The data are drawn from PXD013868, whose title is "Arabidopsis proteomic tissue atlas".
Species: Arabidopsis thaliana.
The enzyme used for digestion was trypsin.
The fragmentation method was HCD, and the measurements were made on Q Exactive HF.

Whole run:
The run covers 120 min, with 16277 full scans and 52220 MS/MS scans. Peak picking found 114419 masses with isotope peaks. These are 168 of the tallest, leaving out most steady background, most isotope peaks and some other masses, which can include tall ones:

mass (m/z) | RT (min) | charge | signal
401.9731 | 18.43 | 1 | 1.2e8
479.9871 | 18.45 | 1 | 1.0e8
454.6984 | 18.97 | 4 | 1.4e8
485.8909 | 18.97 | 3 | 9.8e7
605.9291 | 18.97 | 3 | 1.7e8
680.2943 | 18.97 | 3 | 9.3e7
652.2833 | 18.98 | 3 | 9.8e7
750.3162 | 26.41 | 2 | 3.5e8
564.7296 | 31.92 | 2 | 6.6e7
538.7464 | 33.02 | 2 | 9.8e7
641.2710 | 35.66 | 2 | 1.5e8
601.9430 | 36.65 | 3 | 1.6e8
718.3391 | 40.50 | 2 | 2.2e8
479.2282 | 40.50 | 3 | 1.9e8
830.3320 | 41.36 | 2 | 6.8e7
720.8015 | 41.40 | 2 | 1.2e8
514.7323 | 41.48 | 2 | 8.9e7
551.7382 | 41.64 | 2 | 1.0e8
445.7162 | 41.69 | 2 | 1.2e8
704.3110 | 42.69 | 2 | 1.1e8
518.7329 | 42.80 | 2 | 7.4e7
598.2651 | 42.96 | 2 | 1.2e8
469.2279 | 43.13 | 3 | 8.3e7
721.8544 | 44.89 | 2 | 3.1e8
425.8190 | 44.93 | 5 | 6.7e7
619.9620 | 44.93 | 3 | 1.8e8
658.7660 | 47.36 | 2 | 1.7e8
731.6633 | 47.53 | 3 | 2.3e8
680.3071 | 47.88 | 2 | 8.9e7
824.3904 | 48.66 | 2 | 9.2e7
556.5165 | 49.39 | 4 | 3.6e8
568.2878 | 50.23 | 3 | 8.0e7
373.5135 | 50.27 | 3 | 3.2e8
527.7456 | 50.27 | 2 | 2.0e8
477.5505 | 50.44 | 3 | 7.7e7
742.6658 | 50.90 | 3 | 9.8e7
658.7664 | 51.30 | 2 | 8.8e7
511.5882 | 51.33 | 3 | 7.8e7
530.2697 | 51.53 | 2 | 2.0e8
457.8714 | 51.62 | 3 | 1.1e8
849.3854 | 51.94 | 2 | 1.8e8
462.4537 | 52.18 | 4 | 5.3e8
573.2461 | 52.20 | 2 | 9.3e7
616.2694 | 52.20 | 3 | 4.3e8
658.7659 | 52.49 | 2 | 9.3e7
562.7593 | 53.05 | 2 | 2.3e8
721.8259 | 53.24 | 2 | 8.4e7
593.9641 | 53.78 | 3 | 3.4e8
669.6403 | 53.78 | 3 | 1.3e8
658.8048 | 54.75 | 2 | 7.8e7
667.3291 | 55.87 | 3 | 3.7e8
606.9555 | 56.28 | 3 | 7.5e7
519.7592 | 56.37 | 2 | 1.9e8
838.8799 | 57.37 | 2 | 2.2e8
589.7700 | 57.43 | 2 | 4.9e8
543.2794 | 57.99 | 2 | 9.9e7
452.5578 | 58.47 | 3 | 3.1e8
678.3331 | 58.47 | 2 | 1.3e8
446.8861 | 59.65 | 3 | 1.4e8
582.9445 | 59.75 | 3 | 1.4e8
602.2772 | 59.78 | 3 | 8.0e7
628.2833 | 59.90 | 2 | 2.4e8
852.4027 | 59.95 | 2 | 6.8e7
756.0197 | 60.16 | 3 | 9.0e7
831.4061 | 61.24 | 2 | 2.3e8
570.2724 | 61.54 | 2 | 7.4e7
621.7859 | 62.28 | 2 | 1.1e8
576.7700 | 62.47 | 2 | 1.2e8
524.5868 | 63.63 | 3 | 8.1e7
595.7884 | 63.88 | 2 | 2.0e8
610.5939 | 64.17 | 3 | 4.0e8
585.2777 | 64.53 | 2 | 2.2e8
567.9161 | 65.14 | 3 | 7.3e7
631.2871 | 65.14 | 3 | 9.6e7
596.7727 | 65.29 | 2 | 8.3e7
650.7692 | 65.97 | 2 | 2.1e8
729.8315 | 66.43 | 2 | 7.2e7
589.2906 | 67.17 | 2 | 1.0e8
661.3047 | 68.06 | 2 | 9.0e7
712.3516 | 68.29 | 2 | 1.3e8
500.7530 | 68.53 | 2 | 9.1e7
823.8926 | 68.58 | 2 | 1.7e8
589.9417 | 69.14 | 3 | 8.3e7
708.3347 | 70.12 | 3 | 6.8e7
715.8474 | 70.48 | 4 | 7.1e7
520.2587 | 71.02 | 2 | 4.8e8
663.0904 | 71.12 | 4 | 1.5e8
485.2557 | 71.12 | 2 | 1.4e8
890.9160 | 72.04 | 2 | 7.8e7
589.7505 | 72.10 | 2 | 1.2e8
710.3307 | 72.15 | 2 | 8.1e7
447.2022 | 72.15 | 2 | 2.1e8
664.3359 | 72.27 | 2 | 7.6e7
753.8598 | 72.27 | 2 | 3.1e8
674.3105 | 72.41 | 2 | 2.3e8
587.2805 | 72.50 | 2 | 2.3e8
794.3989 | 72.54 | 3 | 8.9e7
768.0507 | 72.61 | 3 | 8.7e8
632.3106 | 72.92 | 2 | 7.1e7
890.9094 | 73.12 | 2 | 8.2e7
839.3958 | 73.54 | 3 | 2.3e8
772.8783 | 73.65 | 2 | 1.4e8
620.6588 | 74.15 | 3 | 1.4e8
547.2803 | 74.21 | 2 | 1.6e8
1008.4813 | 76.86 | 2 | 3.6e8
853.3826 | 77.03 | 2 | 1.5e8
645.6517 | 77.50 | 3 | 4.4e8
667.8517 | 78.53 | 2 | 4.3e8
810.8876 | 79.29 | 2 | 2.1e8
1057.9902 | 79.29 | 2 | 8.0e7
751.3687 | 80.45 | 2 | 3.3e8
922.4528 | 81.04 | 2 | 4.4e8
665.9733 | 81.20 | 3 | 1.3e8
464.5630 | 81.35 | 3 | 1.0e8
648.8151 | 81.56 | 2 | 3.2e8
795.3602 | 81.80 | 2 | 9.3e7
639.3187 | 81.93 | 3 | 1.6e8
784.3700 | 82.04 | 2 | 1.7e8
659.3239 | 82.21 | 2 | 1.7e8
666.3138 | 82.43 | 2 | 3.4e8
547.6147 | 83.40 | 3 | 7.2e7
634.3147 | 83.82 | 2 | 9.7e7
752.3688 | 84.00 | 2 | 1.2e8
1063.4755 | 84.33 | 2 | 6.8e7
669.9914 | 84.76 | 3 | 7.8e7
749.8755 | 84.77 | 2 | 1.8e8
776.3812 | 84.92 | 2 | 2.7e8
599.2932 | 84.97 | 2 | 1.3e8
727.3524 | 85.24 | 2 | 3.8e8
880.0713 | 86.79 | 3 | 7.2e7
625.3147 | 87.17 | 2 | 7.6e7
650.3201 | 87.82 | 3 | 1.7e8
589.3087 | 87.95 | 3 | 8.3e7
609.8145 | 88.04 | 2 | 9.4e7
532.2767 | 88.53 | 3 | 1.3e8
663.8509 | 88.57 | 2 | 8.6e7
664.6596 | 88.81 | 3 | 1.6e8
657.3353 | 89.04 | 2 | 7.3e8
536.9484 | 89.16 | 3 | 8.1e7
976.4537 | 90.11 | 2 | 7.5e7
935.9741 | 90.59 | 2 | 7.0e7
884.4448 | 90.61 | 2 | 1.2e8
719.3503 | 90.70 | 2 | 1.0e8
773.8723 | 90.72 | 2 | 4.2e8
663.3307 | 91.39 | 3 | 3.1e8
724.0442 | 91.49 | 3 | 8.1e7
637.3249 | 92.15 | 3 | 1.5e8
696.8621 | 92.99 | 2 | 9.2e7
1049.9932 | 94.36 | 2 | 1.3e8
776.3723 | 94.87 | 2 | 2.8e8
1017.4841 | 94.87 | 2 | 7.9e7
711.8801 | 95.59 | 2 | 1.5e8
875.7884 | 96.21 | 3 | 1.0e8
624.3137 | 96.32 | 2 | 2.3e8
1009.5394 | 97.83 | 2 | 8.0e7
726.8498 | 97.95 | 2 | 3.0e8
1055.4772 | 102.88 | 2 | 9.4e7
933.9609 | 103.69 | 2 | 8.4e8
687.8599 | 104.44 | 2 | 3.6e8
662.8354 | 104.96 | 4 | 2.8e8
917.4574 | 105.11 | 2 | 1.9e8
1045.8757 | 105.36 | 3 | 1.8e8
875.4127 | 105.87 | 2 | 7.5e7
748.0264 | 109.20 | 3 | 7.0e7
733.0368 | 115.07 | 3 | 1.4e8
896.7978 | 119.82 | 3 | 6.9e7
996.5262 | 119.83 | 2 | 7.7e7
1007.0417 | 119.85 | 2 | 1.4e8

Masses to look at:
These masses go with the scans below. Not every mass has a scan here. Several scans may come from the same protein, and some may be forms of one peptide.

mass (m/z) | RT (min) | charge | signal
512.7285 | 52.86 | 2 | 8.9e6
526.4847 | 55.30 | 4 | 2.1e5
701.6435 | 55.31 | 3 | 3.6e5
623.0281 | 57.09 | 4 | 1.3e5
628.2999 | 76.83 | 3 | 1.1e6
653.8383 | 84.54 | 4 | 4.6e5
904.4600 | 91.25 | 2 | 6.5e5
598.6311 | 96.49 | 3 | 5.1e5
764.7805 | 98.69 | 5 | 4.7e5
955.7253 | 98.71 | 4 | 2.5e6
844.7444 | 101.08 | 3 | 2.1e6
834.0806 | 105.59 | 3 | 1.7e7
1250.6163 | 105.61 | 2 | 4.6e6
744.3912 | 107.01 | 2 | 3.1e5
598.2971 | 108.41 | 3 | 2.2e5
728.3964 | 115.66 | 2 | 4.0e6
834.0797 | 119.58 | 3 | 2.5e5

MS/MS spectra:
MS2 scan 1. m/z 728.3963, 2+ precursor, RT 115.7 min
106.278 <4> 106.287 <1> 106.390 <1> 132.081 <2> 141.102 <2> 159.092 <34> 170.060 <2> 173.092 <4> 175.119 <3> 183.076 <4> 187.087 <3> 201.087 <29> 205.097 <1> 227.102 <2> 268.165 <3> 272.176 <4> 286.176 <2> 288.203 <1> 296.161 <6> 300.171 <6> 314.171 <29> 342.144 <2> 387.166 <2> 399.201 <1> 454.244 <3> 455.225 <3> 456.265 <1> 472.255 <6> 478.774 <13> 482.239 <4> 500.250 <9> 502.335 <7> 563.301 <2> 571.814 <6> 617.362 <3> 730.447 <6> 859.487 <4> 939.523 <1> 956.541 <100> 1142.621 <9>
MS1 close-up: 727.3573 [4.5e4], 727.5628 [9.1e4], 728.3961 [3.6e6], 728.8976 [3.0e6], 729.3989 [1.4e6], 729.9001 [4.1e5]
Matches: {"EALWPELDTILR": "99%"}
From: NADPH--cytochrome P450 reductase 2 (ATR2, Q9SUM3)
Peak identities:
W immonium 159.092
a2 173.092
y1 175.119
b2-H2O 183.076
b2 201.087
internal PE 227.102
internal LW-CO 272.176
a3 286.176
y2 288.203
b3-H2O 296.161
internal LW 300.171
b3 314.171
a4 472.255
y8 2+ 478.774
b4-H2O 482.239
b4 500.250
y4 502.335
y9-NH3 2+ 563.301
y9 2+ 571.814
y5 617.362
y6 730.447
y7 859.487
y8-NH3 939.523
y8 956.541
y9 1142.621

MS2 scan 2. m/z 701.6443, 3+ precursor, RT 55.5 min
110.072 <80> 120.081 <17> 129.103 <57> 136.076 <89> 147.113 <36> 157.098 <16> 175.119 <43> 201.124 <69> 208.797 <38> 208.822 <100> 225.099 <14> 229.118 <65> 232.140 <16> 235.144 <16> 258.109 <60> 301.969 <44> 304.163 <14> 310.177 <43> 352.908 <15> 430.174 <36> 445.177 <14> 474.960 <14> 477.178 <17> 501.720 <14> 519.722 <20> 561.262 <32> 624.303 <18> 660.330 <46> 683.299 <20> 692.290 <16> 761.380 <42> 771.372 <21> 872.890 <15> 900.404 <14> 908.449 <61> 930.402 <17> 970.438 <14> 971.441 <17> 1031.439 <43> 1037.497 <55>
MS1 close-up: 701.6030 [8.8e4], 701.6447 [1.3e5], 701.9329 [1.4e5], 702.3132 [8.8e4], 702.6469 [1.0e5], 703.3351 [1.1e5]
Matches: {"HYKDM[Oxidation]M[Oxidation]DIEFTVQEER": "99%"}
From: Pyruvate, phosphate dikinase 1, chloroplastic (PPDK, O23404)
Peak identities:
H immonium 110.072
F immonium 120.081
Y immonium 136.076
y1 175.119
y2 304.163
b7 2+ 477.178
y4 561.262
y10-H2O 2+ 624.303
y5 660.330
y6 761.380
y7 908.449
y8 1037.497

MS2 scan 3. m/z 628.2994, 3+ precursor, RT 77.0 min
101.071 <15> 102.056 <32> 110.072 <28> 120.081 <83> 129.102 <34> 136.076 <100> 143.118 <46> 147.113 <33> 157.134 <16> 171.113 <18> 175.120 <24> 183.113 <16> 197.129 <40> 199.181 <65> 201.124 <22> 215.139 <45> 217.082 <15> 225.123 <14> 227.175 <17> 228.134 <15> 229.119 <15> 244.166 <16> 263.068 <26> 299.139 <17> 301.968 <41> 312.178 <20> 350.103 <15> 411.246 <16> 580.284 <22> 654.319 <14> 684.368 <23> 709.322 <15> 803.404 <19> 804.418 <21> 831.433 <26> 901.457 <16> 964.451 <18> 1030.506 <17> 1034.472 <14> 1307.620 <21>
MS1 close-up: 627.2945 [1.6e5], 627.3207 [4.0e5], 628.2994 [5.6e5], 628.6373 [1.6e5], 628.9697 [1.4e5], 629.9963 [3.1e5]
Matches: {"LLDM[Oxidation]SPDTYFSLHAEK": "90%"}
From: NADPH--cytochrome P450 reductase 2 (ATR2, Q9SUM3)
Peak identities:
E immonium 102.056
H immonium 110.072
F immonium 120.081
y1-H2O 129.102
Y immonium 136.076
y1 147.113
a2 199.181
b2 227.175
internal DM[Oxidation]S 350.103
y11 2+ 654.319
y6 684.368
y7 831.433
y11 1307.620

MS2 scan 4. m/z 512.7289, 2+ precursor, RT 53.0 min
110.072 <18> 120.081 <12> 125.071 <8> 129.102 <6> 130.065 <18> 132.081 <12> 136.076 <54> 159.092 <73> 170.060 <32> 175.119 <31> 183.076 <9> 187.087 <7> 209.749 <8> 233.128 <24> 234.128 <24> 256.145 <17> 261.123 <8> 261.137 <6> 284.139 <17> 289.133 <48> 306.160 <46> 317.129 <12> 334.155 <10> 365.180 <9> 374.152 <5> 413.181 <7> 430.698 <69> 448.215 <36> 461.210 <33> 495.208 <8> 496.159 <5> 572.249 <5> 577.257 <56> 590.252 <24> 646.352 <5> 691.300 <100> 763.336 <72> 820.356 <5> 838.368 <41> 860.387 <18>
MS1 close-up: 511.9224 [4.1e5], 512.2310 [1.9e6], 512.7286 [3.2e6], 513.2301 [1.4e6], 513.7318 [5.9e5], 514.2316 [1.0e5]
Matches: {"WFTEGNDR": "99%"}
From: NADPH--cytochrome P450 reductase 2 (ATR2, Q9SUM3)
Peak identities:
F immonium 120.081
W immonium 159.092
y1 175.119
a2 306.160
b2 334.155
y4 461.210
y5 590.252
y6 691.300
y7-H2O 820.356
y7 838.368
Probable second peptide in the scan: YPWEGSER, charge 2, m/z 512.23; its peaks: b2 261.123, y4 448.215, y5 577.257, y6 763.336, y7 860.387

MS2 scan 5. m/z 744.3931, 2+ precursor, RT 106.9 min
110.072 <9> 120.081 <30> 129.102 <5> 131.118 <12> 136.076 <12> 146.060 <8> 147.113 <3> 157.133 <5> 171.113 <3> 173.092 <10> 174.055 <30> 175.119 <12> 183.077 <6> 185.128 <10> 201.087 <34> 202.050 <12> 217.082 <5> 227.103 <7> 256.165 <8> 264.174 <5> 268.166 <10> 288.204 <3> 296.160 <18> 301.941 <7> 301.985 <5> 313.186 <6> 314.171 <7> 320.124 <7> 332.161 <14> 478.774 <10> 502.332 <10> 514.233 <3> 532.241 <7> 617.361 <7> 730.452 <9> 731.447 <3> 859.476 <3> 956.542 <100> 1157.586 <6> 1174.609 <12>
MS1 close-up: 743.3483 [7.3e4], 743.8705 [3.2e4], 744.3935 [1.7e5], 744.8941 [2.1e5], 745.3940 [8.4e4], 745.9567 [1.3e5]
Against scan 1, the neutral mass is about 31.99 Da heavier. The peaks in common include scan 1's b3, y1, y2, y4, y5, y6, y8 and y8 2+. Shifted by that mass: that scan's b4 to 532.241, y9 to 1174.609.
Matches: {"EALW[Dioxidation]PELDTILR": "90%"}
From: NADPH--cytochrome P450 reductase 2 (ATR2, Q9SUM3)
Peak identities:
internal AL-CO 157.133
a2 173.092
y1 175.119
b2-H2O 183.077
internal AL 185.128
b2 201.087
internal DT 217.082
internal PE 227.103
y2 288.204
b3-H2O 296.160
b3 314.171
internal LW[Dioxidation] 332.161
y8 2+ 478.774
y4 502.332
b4-H2O 514.233
b4 532.241
y5 617.361
y6 730.452
y8 956.542
y9-NH3 1157.586
y9 1174.609

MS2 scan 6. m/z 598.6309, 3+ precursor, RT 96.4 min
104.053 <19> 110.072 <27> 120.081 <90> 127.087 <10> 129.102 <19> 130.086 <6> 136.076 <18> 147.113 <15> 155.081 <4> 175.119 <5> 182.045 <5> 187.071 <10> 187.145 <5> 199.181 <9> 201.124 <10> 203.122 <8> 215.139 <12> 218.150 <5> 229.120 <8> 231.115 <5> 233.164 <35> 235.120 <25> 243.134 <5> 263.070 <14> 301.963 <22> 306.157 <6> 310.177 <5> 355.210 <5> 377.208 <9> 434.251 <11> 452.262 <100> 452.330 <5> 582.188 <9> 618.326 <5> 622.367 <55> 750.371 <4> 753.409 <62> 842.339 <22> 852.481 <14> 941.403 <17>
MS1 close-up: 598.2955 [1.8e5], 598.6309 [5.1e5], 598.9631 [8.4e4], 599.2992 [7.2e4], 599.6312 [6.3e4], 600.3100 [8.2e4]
Matches: {"FLDM[Oxidation]FGDVVMGIPHAK picked at isotope +1": "99%"}
From: Pyruvate, phosphate dikinase 1, chloroplastic (PPDK, O23404)
Peak identities:
M immonium 104.053
H immonium 110.072
F immonium 120.081
y1-H2O 129.102
y1-NH3 130.086
y1 147.113
y2-NH3 201.124
internal VM-CO 203.122
y2 218.150
internal LD 229.120
internal VM 231.115
a2 233.164
internal PH 235.120
internal DM[Oxidation] 263.070
internal PHA 306.157
y3 355.210
y7 2+ 377.208
y4-H2O 434.251
y4 452.262
y6 622.367
y7 753.409
b7 842.339
y8 852.481
b8 941.403

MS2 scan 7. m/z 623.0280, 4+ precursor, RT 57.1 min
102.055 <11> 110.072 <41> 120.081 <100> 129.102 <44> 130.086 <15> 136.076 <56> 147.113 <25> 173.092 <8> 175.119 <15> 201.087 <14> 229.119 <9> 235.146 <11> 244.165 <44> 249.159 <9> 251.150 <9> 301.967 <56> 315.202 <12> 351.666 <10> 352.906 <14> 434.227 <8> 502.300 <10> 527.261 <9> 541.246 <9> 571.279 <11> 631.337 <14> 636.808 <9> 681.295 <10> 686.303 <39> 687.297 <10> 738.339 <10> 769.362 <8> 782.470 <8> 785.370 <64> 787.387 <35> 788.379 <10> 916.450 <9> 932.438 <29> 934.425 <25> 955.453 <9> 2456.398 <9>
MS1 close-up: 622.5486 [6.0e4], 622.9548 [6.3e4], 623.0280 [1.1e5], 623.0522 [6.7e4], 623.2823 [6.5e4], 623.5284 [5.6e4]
Matches: {"GTPFRDELHINEDM[Oxidation]DMHESAK picked at isotope +1": "75%", "GTPFRDELHINEDMDM[Oxidation]HESAK picked at isotope +1": "15%"}
These differ only in where the modification sits.
From: Cell division cycle 5-like protein (CDC5, P92948)
Peak identities under the best match:
E immonium 102.055
H immonium 110.072
F immonium 120.081
y1-H2O 129.102
y1-NH3 130.086
y1 147.113
y6 2+ 351.666
y4 434.227
b9 2+ 527.261
y5 571.279
b7-H2O 785.370
b8 916.450

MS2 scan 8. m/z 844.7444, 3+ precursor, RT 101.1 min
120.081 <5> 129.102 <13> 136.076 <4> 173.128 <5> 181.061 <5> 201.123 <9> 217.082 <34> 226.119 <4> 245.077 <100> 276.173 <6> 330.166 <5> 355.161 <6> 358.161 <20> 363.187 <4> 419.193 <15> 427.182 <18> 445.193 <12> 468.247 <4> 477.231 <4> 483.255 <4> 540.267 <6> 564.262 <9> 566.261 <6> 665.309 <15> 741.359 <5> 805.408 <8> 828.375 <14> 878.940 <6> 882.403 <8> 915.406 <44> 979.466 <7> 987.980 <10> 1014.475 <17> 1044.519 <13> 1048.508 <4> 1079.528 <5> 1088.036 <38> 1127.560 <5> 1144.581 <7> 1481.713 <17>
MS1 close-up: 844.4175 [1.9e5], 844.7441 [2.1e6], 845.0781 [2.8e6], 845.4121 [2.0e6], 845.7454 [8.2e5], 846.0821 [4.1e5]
Matches: {"DEISLW[Dioxidation]FKPQELVSYTSNSEK": "90%"}
From: Nucleoside diphosphate kinase III, chloroplastic/mitochondrial (NDPK3, O49203)
Peak identities:
F immonium 120.081
y1-H2O 129.102
Y immonium 136.076
internal IS-CO 173.128
internal IS 201.123
a2 217.082
internal PQ 226.119
b2 245.077
internal FK 276.173
a3 330.166
internal PQE 355.161
b3 358.161
y3 363.187
internal SLW[Dioxidation] 419.193
b4-H2O 427.182
b4 445.193
internal PQEL 468.247
y4 477.231
internal KPQE 483.255
b5-H2O 540.267
y5 564.262
internal SLW[Dioxidation]F 566.261
y6 665.309
y13 2+ 741.359
y14 2+ 805.408
y7 828.375
y15 2+ 878.940
y8 915.406
y16-NH3 2+ 979.466
y16 2+ 987.980
y9 1014.475
y17 2+ 1044.519
y18-NH3 2+ 1079.528
y18 2+ 1088.036
y10 1127.560
y19 2+ 1144.581
y13 1481.713

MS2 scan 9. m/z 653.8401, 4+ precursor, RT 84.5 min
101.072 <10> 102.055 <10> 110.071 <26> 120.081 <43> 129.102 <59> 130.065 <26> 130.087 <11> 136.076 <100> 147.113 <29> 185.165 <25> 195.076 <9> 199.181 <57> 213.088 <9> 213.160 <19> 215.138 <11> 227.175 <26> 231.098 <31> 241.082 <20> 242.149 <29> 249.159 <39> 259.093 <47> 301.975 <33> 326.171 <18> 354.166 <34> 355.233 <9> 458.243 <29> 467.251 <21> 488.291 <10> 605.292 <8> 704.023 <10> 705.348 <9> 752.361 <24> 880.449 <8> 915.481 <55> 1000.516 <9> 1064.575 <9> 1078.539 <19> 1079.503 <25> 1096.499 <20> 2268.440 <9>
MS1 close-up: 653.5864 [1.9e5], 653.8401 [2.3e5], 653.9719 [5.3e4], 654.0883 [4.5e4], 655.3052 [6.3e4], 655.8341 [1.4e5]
Matches: {"EELLQLLEHDNAKYPLDDKAEK picked at isotope +1": "55%"}
From: Cell division cycle 5-like protein (CDC5, P92948), if the peptide is right
Peak identities:
Q immonium 101.072
a1 102.055
H immonium 110.071
y1-H2O 129.102
y1-NH3 130.087
Y immonium 136.076
y1 147.113
internal LL-CO 199.181
internal LL 227.175
a2 231.098
b2-H2O 241.082
internal LQ 242.149
b2 259.093
internal PLD 326.171
b3-H2O 354.166
internal LLQ 355.233
y8 2+ 458.243
b4-H2O 467.251
y6 705.348
y8 915.481
y9 1078.539

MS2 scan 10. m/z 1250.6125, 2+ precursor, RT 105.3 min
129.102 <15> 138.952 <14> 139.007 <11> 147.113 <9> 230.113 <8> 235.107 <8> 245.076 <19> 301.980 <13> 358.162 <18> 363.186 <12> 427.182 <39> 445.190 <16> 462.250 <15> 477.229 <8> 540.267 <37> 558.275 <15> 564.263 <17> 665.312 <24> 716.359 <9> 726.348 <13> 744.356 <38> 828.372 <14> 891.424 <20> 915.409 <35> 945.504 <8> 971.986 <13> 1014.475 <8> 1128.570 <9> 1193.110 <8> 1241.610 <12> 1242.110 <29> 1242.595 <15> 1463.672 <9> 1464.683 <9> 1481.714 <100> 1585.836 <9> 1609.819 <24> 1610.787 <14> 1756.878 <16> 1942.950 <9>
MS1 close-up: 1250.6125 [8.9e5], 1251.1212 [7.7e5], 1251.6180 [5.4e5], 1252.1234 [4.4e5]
Relative to scan 8, this peptide measures about 32.00 Da lighter. Shared peaks include scan 8's y3, y4, y5, y6, y7, y8, y9 and y13. Moved by the same mass, divided by the ion's charge: that scan's y16 2+ to 971.986, y19 2+ to 1128.570.
Matches: {"DEISLWFKPQELVSYTSNSEK": "99%"}
From: Nucleoside diphosphate kinase III, chloroplastic/mitochondrial (NDPK3, O49203)
Peak identities:
y1-H2O 129.102
y1 147.113
b2 245.076
b3 358.162
y3 363.186
b4-H2O 427.182
b4 445.190
internal WFK 462.250
y4 477.229
b5-H2O 540.267
b5 558.275
y5 564.263
y6 665.312
a6 716.359
b6-H2O 726.348
b6 744.356
y7 828.372
b7 891.424
y8 915.409
y16 2+ 971.986
y9 1014.475
y19 2+ 1128.570
y20 2+ 1193.110
precursor-H2O 2+ 1241.610
precursor-NH3 2+ 1242.110
y13-NH3 1464.683
y13 1481.714
b13 1585.836
y14 1609.819
y15 1756.878
y16 1942.950

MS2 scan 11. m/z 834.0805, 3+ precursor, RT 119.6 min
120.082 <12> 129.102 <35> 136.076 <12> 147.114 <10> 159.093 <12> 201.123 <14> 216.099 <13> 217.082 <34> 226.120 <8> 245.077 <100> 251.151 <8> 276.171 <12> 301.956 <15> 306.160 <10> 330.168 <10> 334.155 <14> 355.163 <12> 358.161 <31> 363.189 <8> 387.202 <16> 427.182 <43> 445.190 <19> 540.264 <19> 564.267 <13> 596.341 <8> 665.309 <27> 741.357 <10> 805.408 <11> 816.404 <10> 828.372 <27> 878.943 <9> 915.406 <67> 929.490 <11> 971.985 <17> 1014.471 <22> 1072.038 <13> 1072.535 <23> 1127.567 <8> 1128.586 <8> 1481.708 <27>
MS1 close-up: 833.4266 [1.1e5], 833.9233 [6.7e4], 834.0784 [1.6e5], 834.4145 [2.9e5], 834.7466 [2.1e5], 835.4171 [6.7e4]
The same neutral mass as scan 10, in a different charge state, but 14 min later. Shared peaks include scan 10's y5, y6, y7, y8, y9, y13, y16 2+ and y19 2+.
Matches: {"DEISLWFKPQELVSYTSNSEK": "99%"}
From: Nucleoside diphosphate kinase III, chloroplastic/mitochondrial (NDPK3, O49203)
Peak identities:
F immonium 120.082
y1-H2O 129.102
Y immonium 136.076
y1 147.114
W immonium 159.093
internal IS 201.123
a2 217.082
internal PQ 226.120
b2 245.077
internal FK 276.171
internal WF-CO 306.160
a3 330.168
internal WF 334.155
internal PQE 355.163
b3 358.161
y3 363.189
internal SLW 387.202
b4-H2O 427.182
b4 445.190
b5-H2O 540.264
y5 564.267
y6 665.309
y13 2+ 741.357
y14 2+ 805.408
y7 828.372
y15 2+ 878.943
y8 915.406
y16 2+ 971.985
y9 1014.471
y18 2+ 1072.038
y18 2+ isotope 1072.535
y10 1127.567
y19 2+ 1128.586
y13 1481.708

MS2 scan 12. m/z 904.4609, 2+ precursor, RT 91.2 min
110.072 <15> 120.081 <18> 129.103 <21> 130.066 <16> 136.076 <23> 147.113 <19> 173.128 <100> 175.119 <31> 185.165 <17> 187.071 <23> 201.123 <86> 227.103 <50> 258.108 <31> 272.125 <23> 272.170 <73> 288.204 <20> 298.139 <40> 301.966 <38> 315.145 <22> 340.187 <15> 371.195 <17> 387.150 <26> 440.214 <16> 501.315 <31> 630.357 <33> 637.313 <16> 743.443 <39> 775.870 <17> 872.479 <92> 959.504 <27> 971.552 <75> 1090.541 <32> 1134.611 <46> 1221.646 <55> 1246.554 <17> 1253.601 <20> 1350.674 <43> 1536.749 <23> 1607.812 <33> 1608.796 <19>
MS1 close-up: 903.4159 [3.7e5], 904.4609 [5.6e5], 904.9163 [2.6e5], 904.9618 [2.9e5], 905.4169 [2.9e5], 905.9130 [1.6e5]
Matches: {"TVAGEESYVELENVIR": "99%"}
From: Photosystem II D1 precursor processing protein PSB27-H2, chloroplastic (PSB27-2, Q9ZVZ9)
Peak identities:
Y immonium 136.076
a2 173.128
y1 175.119
internal GE 187.071
b2 201.123
internal AGE 258.108
y2 288.204
internal AGEE 387.150
b5-H2O 440.214
y4 501.315
y5 630.357
y6 743.443
y7 872.479
y8 971.552
y9 1134.611
y10 1221.646
y11 1350.674
y13 1536.749
y14 1607.812

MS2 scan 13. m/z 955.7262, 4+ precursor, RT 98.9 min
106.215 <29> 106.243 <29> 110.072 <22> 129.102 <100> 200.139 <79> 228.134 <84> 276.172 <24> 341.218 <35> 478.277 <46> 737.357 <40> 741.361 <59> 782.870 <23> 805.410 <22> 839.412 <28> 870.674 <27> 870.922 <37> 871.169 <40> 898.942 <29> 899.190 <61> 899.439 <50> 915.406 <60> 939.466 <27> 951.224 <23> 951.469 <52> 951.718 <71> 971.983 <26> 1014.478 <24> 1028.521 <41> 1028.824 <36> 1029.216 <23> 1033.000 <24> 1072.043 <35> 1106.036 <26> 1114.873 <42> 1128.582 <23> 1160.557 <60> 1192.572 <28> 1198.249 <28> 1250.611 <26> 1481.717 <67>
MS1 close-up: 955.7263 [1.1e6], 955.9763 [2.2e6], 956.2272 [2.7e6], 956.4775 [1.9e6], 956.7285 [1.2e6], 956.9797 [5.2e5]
Relative to scan 11, this peptide measures about 1319.66 Da heavier. Recurring here: that scan's y8, y9, y13, y13 2+, y14 2+, y16 2+, y18 2+ and y19 2+.
Matches: {"NIIHGSDGPETAKDEISLWFKPQELVSYTSNSEK": "90%"}
From: Nucleoside diphosphate kinase III, chloroplastic/mitochondrial (NDPK3, O49203)
Peak identities:
H immonium 110.072
y1-H2O 129.102
a2 200.139
b2 228.134
internal FK 276.172
b3 341.218
b4 478.277
b7 737.357
y13 2+ 741.361
b15 2+ 782.870
y14 2+ 805.410
b16 2+ 839.412
y31 4+ 870.674
y31 4+ isotope 870.922
y31 4+ 2nd isotope 871.169
y32 4+ 898.942
y32 4+ isotope 899.190
y32 4+ 2nd isotope 899.439
y8 915.406
b18 2+ 939.466
precursor-H2O 4+ 951.224
precursor-NH3 4+ 951.469
precursor-NH3 4+ isotope 951.718
y16 2+ 971.983
y9 1014.478
y17 2+ 1028.521
y18 2+ 1072.043
b20 2+ 1106.036
y30 3+ 1114.873
y19 2+ 1128.582
y31 3+ 1160.557
b12 1192.572
y32 3+ 1198.249
y21 2+ 1250.611
y13 1481.717

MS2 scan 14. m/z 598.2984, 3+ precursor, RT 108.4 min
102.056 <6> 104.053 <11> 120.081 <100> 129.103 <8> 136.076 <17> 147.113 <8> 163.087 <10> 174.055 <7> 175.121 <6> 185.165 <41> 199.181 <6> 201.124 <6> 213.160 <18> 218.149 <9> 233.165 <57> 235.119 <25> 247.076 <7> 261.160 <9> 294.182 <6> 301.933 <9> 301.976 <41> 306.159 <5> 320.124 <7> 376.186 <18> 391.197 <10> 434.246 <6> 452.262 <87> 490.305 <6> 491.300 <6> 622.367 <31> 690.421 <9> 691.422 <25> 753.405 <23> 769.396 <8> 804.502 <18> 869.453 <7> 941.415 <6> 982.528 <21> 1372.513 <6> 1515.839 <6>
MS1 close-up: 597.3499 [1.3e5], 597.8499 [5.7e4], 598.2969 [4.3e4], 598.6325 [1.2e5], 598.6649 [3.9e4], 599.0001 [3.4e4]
Matches: {"FLDM[Oxidation]FGDVVMGIPHAK": "85%", "FLDMFGDVVM[Oxidation]GIPHAK": "15%"}
These differ only in where the modification sits.
From: Pyruvate, phosphate dikinase 1, chloroplastic (PPDK, O23404)
Peak identities under the best match:
M immonium 104.053
F immonium 120.081
y1-H2O 129.103
y1 147.113
y2-NH3 201.124
y2 218.149
a2 233.165
internal PH 235.119
b2 261.160
internal FGD 320.124
b3 376.186
y4 452.262
y6 622.367
y7 753.405
b8 941.415

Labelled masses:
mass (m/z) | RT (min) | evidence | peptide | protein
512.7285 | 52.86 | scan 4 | WFTEGNDR | ATR2
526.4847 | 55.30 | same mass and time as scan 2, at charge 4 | HYKDM[Oxidation]M[Oxidation]DIEFTVQEER | PPDK
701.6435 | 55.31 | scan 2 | HYKDM[Oxidation]M[Oxidation]DIEFTVQEER | PPDK
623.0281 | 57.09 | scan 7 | GTPFRDELHINEDM[Oxidation]DMHESAK picked at isotope +1 (site uncertain) | CDC5
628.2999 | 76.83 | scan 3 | LLDM[Oxidation]SPDTYFSLHAEK | ATR2
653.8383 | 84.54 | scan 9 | EELLQLLEHDNAKYPLDDKAEK picked at isotope +1 (uncertain) | CDC5, if the peptide is right
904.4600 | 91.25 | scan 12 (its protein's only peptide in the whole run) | TVAGEESYVELENVIR | PSB27-2 (rests on one peptide)
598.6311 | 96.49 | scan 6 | FLDM[Oxidation]FGDVVMGIPHAK picked at isotope +1 | PPDK
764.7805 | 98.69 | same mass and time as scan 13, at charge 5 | NIIHGSDGPETAKDEISLWFKPQELVSYTSNSEK | NDPK3
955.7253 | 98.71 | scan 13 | NIIHGSDGPETAKDEISLWFKPQELVSYTSNSEK | NDPK3
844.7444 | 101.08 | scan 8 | DEISLW[Dioxidation]FKPQELVSYTSNSEK | NDPK3
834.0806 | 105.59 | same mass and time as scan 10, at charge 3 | DEISLWFKPQELVSYTSNSEK | NDPK3
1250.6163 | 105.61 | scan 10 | DEISLWFKPQELVSYTSNSEK | NDPK3
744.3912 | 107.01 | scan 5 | EALW[Dioxidation]PELDTILR | ATR2
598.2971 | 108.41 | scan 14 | FLDM[Oxidation]FGDVVMGIPHAK (site uncertain) | PPDK
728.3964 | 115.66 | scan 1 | EALWPELDTILR | ATR2
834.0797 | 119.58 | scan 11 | DEISLWFKPQELVSYTSNSEK | NDPK3

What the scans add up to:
- Scans 1, 3, 4 and 5: 3 peptides of NADPH--cytochrome P450 reductase 2 (ATR2, Q9SUM3). These scans cover residues 183-190, 252-263 and 369-384 of its 711 residues.
- Scans 2, 6 and 14: 2 peptides of Pyruvate, phosphate dikinase 1, chloroplastic (PPDK, O23404). These scans cover residues 227-242 and 405-420 of its 963 residues.
- Scans 8, 10, 11 and 13: 2 peptides of Nucleoside diphosphate kinase III, chloroplastic/mitochondrial (NDPK3, O49203). These scans cover residues 199-232 of its 238 residues.